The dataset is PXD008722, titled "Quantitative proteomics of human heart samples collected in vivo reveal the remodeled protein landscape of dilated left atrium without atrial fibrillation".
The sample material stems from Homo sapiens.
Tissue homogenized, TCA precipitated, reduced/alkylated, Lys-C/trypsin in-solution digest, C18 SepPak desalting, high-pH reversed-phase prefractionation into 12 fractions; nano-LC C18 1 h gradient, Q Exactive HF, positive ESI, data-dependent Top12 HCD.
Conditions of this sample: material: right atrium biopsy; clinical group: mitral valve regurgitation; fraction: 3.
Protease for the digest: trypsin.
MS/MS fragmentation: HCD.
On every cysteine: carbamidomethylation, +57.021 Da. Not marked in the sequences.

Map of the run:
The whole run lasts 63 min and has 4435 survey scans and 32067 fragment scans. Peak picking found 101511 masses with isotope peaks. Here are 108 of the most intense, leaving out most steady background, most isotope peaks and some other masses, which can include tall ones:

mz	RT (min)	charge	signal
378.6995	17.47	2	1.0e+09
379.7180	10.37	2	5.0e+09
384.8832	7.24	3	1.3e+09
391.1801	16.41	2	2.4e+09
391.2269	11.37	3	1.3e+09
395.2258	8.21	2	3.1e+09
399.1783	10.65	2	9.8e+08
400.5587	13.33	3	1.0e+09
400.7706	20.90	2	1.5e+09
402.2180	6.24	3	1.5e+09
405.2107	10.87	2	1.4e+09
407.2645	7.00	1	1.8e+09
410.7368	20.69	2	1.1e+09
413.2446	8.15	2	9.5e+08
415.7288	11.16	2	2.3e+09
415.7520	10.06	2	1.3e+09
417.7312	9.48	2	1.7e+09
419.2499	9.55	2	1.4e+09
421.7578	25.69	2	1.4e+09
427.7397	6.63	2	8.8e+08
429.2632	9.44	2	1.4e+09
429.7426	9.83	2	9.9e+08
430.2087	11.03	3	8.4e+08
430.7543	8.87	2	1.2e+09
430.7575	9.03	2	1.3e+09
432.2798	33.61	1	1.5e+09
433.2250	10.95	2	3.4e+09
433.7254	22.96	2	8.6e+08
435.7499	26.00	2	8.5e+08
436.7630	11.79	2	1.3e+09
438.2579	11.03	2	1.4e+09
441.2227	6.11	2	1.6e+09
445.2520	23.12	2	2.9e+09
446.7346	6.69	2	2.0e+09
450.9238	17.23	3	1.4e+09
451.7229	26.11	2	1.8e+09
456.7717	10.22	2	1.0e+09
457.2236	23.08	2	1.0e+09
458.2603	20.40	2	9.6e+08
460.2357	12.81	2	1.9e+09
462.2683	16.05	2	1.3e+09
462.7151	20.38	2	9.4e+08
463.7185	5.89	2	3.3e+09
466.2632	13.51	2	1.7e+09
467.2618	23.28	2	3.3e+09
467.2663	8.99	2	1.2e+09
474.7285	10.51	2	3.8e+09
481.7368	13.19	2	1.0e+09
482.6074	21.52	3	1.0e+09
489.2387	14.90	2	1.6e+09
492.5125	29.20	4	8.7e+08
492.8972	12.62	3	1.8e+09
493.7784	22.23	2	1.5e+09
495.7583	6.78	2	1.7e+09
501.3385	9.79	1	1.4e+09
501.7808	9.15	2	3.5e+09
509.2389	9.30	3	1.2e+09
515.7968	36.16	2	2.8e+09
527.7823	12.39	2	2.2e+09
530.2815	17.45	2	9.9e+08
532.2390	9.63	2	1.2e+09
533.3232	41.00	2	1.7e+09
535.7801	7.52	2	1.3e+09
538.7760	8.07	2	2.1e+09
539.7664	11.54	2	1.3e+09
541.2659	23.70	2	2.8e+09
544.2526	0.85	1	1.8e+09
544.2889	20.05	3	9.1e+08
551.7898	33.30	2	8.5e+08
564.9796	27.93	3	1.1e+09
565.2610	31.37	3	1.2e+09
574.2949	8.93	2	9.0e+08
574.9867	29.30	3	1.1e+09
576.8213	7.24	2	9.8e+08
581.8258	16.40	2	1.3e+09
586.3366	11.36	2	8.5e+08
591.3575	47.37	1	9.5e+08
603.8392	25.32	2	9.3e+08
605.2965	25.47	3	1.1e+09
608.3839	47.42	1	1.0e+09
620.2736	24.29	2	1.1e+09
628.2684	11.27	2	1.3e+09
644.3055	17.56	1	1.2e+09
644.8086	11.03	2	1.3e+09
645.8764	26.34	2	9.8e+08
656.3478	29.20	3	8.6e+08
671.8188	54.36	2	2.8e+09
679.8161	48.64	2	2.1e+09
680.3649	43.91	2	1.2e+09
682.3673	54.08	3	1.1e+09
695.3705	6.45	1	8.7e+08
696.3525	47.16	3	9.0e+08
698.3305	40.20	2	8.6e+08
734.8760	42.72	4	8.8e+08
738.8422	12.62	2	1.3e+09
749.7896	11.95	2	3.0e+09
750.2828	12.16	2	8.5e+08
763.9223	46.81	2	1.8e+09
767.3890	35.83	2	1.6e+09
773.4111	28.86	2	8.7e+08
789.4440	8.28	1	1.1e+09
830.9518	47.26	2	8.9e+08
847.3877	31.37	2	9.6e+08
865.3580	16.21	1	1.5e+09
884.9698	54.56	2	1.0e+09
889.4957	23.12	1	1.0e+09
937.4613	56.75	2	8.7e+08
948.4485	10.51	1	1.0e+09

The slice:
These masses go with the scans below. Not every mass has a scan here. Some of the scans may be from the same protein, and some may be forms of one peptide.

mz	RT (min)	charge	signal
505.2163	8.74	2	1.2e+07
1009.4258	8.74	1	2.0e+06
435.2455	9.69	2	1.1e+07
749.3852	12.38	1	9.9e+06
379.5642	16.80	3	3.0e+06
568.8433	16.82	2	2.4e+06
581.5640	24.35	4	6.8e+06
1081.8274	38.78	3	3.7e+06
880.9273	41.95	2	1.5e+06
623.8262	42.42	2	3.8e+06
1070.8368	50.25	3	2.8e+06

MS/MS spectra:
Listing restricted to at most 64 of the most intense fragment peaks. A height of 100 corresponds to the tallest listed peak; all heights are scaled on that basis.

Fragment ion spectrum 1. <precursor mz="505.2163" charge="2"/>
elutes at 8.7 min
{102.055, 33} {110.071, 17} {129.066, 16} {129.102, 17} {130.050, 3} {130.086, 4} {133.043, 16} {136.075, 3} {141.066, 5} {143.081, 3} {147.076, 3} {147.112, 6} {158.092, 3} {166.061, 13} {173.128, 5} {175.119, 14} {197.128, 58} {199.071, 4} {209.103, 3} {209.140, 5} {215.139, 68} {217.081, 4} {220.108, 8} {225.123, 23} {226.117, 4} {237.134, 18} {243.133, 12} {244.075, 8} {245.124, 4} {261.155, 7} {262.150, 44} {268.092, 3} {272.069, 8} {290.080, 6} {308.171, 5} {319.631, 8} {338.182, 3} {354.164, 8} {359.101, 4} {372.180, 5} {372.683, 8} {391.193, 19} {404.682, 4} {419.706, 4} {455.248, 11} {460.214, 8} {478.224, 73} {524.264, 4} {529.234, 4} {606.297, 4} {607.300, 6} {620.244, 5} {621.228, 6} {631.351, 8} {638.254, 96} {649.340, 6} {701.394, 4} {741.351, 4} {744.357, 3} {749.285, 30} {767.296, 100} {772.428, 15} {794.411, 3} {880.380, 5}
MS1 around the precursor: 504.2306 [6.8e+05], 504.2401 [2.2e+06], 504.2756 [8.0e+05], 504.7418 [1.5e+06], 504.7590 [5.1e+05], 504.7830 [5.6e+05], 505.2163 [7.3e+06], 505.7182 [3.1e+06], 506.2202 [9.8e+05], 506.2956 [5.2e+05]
Top candidate: ELECSESR (99%)
Source protein: Filamin-A-interacting protein 1 (FILIP1, Q7Z7B0)
Peak assignments:
* 102.06 = a1
* 133.04 = imm(C(cam))
* 158.09 = y1-NH3
* 175.12 = y1
* 199.07 = SE-H2O internal
* 215.14 = a2
* 217.08 = SE internal
* 225.12 = b2-H2O
* 243.13 = b2
* 245.12 = y2-NH3
* 262.15 = y2
* 272.07 = EC-H2O internal
* 290.08 = EC internal
* 319.63 = y5(2+)
* 354.16 = b3-H2O
* 391.19 = y3
* 460.21 = y4-H2O
* 478.22 = y4
* 620.24 = y5-H2O
* 621.23 = y5-NH3
* 638.25 = y5
* 749.29 = y6-H2O
* 767.30 = y6
* 880.38 = y7

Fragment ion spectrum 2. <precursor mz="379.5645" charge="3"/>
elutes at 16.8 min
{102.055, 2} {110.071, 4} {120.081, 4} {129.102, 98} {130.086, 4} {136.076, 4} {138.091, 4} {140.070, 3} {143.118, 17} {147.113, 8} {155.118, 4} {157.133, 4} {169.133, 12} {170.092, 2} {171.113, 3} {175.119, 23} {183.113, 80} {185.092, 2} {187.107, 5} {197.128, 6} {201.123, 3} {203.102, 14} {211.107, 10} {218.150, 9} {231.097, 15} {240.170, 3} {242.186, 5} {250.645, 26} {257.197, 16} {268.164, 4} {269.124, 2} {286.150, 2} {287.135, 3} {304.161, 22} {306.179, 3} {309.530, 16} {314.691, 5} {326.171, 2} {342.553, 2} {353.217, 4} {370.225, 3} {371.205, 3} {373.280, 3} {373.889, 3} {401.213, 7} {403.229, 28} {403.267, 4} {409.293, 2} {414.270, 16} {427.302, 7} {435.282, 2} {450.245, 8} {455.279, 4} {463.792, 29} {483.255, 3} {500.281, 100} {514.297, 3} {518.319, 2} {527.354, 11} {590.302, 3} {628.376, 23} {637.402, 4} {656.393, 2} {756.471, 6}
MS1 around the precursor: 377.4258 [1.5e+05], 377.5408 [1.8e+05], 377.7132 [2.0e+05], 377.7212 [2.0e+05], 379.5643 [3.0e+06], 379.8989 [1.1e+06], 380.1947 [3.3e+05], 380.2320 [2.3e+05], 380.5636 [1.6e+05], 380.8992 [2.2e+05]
Top candidate: [Gln->pyro-Glu]-QVGLKKPVER (99%)
Source protein: Filamin-A-interacting protein 1 (FILIP1, Q7Z7B0)
Peak assignments:
* 102.06 = imm(E)
* 143.12 = GL-CO internal
* 169.13 = PV-CO internal
* 171.11 = GL internal
* 175.12 = y1
* 183.11 = a2
* 197.13 = PV internal
* 211.11 = b2
* 242.19 = LK internal
* 250.65 = y4(2+)
* 257.20 = KK internal
* 286.15 = y2-H2O
* 287.14 = y2-NH3
* 304.16 = y2
* 306.18 = y5-NH3(2+)
* 309.53 = y8(3+)
* 314.69 = y5(2+)
* 326.17 = PVE internal
* 342.55 = y9(3+)
* 370.23 = y6-NH3(2+)
* 373.89 = p-NH3(3+)
* 403.23 = y3
* 427.30 = GLKK internal
* 435.28 = y7(2+)
* 455.28 = y8-NH3(2+)
* 463.79 = y8(2+)
* 483.26 = y4-NH3
* 500.28 = y4
* 628.38 = y5
* 637.40 = b6
* 756.47 = y6

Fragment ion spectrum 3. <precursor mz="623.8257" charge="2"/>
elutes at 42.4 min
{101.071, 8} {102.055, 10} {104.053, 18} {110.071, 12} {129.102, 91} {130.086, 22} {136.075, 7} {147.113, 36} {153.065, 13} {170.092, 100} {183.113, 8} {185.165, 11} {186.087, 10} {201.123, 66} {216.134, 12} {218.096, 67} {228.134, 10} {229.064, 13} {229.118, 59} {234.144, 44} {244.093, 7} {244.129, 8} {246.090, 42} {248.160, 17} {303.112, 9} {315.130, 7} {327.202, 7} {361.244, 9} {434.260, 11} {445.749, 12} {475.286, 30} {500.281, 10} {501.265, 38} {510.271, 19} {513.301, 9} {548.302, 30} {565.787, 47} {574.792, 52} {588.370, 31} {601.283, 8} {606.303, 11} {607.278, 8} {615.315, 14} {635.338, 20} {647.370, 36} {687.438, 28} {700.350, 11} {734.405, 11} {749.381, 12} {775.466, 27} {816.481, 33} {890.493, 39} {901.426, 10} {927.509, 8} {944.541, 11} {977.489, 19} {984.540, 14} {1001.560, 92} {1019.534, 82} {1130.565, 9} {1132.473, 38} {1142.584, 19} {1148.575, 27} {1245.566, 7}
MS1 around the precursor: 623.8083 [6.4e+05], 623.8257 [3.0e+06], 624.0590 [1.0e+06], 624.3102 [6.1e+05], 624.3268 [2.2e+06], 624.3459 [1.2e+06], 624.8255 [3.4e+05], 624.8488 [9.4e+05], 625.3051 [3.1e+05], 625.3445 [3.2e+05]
Top candidate: NMGQEVLNLTK (99%)
Source protein: Filamin-A-interacting protein 1 (FILIP1, Q7Z7B0)
Peak assignments:
* 101.07 = imm(Q)
* 102.06 = imm(E)
* 104.05 = imm(M)
* 129.10 = y1-H2O
* 130.09 = y1-NH3
* 147.11 = y1
* 218.10 = a2
* 229.06 = b2-NH3
* 246.09 = b2
* 248.16 = y2
* 303.11 = b3
* 315.13 = GQE internal
* 327.20 = VLN internal
* 361.24 = y3
* 475.29 = y4
* 588.37 = y5
* 615.32 = p-NH3(2+)
* 687.44 = y6
* 816.48 = y7
* 927.51 = y8-NH3
* 944.54 = y8
* 984.54 = y9-NH3
* 1001.56 = y9

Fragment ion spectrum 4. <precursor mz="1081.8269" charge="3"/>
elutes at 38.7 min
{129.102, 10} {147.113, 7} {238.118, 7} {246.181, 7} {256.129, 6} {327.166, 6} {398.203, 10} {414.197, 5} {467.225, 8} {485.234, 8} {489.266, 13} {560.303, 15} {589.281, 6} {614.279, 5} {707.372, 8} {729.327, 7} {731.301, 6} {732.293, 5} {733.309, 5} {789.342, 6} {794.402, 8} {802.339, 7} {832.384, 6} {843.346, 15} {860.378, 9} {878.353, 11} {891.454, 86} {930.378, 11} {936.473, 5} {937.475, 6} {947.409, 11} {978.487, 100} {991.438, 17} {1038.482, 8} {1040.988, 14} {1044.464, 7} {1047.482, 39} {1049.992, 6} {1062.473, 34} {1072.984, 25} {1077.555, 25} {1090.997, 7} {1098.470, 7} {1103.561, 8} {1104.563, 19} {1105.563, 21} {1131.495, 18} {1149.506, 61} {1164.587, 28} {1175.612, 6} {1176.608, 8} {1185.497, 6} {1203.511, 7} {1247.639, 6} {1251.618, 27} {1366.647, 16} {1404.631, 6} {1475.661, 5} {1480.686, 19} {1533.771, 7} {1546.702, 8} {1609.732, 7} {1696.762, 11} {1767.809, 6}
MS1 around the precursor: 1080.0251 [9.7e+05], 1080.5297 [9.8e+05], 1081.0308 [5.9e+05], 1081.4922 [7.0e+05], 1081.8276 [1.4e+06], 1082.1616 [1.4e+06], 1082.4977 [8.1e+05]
Top candidate: TTKEECELASPGTAASENDSSVSPSFANEVK via the M+1 peak (99%)
Source protein: Cardiomyopathy-associated protein 5 (CMYA5, Q8N3K9)
Peak assignments:
* 129.10 = y1-H2O
* 147.11 = y1
* 238.12 = ASP-H2O internal
* 246.18 = y2
* 256.13 = ASP internal
* 327.17 = PGTA internal
* 398.20 = PGTAA internal
* 414.20 = ANEV internal
* 485.23 = PGTAAS internal
* 489.27 = y4
* 560.30 = y5
* 589.28 = b5
* 707.37 = y6
* 729.33 = b14-H2O(2+)
* 731.30 = b6-H2O
* 794.40 = y7
* 878.35 = b7
* 891.45 = y8
* 978.49 = y9
* 991.44 = b8
* 1038.48 = y21-H2O(2+)
* 1044.46 = b9-H2O
* 1047.48 = y21(2+)
* 1062.47 = b9
* 1077.56 = y10
* 1091.00 = y22(2+)
* 1131.50 = b10-H2O
* 1149.51 = b10
* 1164.59 = y11
* 1251.62 = y12
* 1366.65 = y13
* 1404.63 = b13
* 1475.66 = b14
* 1480.69 = y14
* 1546.70 = b15
* 1609.73 = y15
* 1696.76 = y16
* 1767.81 = y17

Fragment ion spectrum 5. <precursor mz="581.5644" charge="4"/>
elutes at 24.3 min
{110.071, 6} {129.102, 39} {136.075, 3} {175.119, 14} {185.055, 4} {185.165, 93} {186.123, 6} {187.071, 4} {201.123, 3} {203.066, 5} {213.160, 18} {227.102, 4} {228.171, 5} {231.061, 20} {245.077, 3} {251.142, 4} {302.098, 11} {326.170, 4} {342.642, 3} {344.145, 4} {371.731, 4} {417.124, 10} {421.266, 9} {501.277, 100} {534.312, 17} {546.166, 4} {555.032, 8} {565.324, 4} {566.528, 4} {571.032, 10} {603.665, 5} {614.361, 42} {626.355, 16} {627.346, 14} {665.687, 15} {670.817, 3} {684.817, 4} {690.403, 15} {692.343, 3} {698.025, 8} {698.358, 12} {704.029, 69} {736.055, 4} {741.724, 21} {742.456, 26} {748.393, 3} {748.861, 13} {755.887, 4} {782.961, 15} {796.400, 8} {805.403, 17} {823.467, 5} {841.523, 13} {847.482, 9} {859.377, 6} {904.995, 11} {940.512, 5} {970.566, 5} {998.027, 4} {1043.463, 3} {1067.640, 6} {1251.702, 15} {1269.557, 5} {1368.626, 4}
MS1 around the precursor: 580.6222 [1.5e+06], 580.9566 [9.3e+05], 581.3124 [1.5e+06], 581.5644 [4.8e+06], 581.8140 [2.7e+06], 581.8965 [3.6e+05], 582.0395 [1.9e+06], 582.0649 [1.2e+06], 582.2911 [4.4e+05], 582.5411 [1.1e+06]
Top candidate: VIDDADEGKKPSPEVKIPTQR via the M+1 peak (99%)
Source protein: Cardiomyopathy-associated protein 5 (CMYA5, Q8N3K9)
Peak assignments:
* 175.12 = y1
* 185.17 = a2
* 186.12 = GK internal
* 187.07 = DA internal
* 203.07 = DD-CO internal
* 213.16 = b2
* 227.10 = PE internal
* 228.17 = VK internal
* 231.06 = DD internal
* 245.08 = DE internal
* 251.14 = y4(2+)
* 302.10 = DDA internal
* 326.17 = PEV internal
* 344.15 = IDD internal
* 371.73 = y6(2+)
* 417.12 = DDAD internal
* 421.27 = y7(2+)
* 501.28 = y4
* 534.31 = y9(2+)
* 565.32 = y15(3+)
* 603.67 = y16(3+)
* 614.36 = y5
* 626.36 = y11(2+)
* 627.35 = y17(3+)
* 665.69 = y18(3+)
* 690.40 = y12(2+)
* 704.03 = y19(3+)
* 741.72 = y20(3+)
* 742.46 = y6
* 782.96 = y14(2+)
* 841.52 = y7
* 847.48 = y15(2+)
* 905.00 = y16(2+)
* 940.51 = y17(2+)
* 970.57 = y8
* 998.03 = y18(2+)
* 1251.70 = y11

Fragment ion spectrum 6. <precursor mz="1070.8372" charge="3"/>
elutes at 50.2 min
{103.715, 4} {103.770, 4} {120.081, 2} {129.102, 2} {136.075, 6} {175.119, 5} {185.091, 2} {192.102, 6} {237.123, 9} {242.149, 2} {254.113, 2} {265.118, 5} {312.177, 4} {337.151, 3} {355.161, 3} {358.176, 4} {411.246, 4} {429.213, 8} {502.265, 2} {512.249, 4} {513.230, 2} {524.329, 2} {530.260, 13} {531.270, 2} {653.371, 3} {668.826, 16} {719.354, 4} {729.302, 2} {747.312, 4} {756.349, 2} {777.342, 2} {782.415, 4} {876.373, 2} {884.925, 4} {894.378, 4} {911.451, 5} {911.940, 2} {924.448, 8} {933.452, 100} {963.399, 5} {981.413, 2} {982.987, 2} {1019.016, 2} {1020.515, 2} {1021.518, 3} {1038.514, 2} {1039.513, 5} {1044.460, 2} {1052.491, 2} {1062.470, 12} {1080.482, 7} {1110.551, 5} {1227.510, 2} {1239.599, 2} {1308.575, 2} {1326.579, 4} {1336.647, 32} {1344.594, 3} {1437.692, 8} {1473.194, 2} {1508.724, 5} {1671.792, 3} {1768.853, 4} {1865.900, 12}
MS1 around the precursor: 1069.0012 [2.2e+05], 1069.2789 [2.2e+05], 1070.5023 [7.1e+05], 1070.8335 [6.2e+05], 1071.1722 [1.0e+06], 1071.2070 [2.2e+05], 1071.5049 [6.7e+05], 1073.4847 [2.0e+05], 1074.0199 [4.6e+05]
Top candidate: YTPSSTSASEFSVPPYATPEAQEEEIVHR via the M+1 peak (99%)
Source protein: Cardiomyopathy-associated protein 5 (CMYA5, Q8N3K9)
Peak assignments:
* 120.08 = imm(F)
* 136.08 = imm(Y)
* 175.12 = y1
* 185.09 = PS internal
* 237.12 = a2
* 265.12 = b2
* 312.18 = y2
* 358.18 = PPY internal
* 411.25 = y3
* 429.21 = PPYA internal
* 524.33 = y4
* 530.26 = PPYAT internal
* 653.37 = y5
* 668.83 = y11(2+)
* 719.35 = y12(2+)
* 777.34 = b8-H2O
* 782.42 = y6
* 884.93 = y15(2+)
* 911.45 = y7
* 924.45 = y16-H2O(2+)
* 933.45 = y16(2+)
* 982.99 = y17(2+)
* 1039.51 = y8
* 1110.55 = y9
* 1227.51 = b12-H2O
* 1239.60 = y10
* 1326.58 = b13-H2O
* 1336.65 = y11
* 1344.59 = b13
* 1437.69 = y12
* 1473.19 = y27(2+)
* 1508.72 = y13
* 1671.79 = y14
* 1768.85 = y15
* 1865.90 = y16

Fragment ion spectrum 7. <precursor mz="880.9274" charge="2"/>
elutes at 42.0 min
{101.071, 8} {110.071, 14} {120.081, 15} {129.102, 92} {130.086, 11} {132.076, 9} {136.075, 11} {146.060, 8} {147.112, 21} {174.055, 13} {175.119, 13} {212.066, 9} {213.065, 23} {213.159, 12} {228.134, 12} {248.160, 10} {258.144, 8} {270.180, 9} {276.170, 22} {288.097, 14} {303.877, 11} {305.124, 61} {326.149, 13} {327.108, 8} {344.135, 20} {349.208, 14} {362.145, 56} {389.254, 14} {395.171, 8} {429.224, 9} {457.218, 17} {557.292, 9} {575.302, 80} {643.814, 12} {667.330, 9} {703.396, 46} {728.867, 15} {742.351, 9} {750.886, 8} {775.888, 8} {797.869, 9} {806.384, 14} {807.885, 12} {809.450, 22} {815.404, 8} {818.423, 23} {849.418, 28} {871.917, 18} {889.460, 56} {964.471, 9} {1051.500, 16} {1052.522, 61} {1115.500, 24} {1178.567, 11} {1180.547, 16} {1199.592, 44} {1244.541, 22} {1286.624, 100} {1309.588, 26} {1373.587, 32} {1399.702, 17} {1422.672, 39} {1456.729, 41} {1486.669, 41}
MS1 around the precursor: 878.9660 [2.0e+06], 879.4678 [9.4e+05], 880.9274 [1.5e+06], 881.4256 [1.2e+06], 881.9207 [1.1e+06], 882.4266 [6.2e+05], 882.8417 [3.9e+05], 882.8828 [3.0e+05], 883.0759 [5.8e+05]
Top candidate: NW[Trp->Kynurenin]GLSFYADKPETTK (90%)
Source protein: Alpha-1-acid glycoprotein 2 (ORM2, P19652)
Peak assignments:
* 120.08 = imm(F)
* 129.10 = y1-H2O
* 130.09 = y1-NH3
* 136.08 = imm(Y)
* 147.11 = y1
* 248.16 = y2
* 258.14 = GLS internal
* 288.10 = b2-NH3
* 305.12 = b2
* 344.14 = b3-H2O
* 349.21 = y3
* 362.15 = b3
* 457.22 = b4-H2O
* 557.29 = y5-H2O
* 575.30 = y5
* 643.81 = y11(2+)
* 703.40 = y6
* 728.87 = y13(2+)
* 818.42 = y7
* 871.92 = p-H2O(2+)
* 889.46 = y8
* 1052.52 = y9
* 1199.59 = y10
* 1286.62 = y11
* 1399.70 = y12
* 1456.73 = y13

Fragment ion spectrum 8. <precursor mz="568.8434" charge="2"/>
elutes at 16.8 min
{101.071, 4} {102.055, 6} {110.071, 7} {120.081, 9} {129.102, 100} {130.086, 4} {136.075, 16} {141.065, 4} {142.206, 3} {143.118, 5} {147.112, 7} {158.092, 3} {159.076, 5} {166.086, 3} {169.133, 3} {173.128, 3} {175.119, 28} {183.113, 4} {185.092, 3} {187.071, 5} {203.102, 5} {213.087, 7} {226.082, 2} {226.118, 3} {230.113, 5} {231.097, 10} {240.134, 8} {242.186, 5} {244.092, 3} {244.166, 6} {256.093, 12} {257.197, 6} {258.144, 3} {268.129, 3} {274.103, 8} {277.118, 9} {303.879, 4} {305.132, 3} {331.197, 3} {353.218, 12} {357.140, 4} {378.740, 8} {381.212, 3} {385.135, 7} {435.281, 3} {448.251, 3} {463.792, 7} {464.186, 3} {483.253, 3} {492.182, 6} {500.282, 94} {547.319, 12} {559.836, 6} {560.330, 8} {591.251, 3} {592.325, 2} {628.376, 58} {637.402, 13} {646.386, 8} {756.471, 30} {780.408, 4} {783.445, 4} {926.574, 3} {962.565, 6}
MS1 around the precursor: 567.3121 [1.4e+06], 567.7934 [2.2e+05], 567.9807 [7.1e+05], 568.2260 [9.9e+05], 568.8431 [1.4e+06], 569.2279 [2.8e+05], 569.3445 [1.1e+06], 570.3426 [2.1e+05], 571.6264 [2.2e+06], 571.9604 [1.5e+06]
The same neutral mass as scan 2, in a different charge state and at about the same time. Shared peaks include that scan's b6, y1, y4, y5, y6, y7(2+) and y8(2+).
Top candidate: [Gln->pyro-Glu]-QVGLKKPVER (99%)
Source protein: Filamin-A-interacting protein 1 (FILIP1, Q7Z7B0)
Peak assignments:
* 101.07 = imm(Q)
* 102.06 = imm(E)
* 158.09 = y1-NH3
* 175.12 = y1
* 183.11 = a2
* 240.13 = a3
* 242.19 = LK internal
* 257.20 = KK internal
* 268.13 = b3
* 353.22 = a4
* 378.74 = y6(2+)
* 381.21 = b4
* 435.28 = y7(2+)
* 463.79 = y8(2+)
* 483.25 = y4-NH3
* 500.28 = y4
* 559.84 = p-H2O(2+)
* 560.33 = p-NH3(2+)
* 628.38 = y5
* 637.40 = b6
* 756.47 = y6
* 926.57 = y8
* 962.57 = b9

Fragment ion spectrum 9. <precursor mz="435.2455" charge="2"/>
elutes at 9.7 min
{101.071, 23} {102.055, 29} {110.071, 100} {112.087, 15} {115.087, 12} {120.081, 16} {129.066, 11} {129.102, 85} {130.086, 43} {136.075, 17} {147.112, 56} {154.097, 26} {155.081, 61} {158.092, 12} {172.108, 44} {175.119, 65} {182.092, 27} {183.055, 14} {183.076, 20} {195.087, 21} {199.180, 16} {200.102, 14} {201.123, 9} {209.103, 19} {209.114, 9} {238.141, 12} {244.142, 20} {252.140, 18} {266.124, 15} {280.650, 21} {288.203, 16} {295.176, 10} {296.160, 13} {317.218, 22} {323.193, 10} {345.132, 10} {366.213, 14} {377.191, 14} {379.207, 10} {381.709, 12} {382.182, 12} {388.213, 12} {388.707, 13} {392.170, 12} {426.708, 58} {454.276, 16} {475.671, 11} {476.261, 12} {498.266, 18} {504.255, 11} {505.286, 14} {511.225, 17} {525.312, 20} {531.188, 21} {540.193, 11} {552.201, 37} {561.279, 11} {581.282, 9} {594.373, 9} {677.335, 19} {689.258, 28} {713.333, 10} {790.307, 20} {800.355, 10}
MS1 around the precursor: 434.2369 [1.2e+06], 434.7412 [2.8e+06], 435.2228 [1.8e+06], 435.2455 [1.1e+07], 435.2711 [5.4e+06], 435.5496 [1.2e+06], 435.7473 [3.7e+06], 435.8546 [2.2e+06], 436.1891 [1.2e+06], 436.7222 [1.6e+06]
Top candidate: no reliable match

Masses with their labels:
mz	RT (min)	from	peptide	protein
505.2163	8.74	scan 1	ELECSESR	FILIP1
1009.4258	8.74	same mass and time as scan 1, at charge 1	ELECSESR	FILIP1
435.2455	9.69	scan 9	no label	-
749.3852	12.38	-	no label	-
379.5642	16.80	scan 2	[Gln->pyro-Glu]-QVGLKKPVER	FILIP1
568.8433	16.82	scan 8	[Gln->pyro-Glu]-QVGLKKPVER	FILIP1
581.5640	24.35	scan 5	VIDDADEGKKPSPEVKIPTQR via the M+1 peak	CMYA5
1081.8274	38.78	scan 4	TTKEECELASPGTAASENDSSVSPSFANEVK via the M+1 peak	CMYA5
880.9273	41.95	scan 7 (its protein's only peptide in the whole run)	NW[Trp->Kynurenin]GLSFYADKPETTK	ORM2 (rests on one peptide)
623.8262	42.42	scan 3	NMGQEVLNLTK	FILIP1
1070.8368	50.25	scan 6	YTPSSTSASEFSVPPYATPEAQEEEIVHR via the M+1 peak	CMYA5

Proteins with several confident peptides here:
- Scans 1, 2, 3 and 8: 3 peptides of Filamin-A-interacting protein 1 (FILIP1, Q7Z7B0). These scans cover residues 479-486, 764-774 and 840-849 of its 1213 residues.
- Scans 4, 5 and 6: 3 peptides of Cardiomyopathy-associated protein 5 (CMYA5, Q8N3K9). These scans cover residues 393-423, 893-921 and 2112-2132 of its 4069 residues.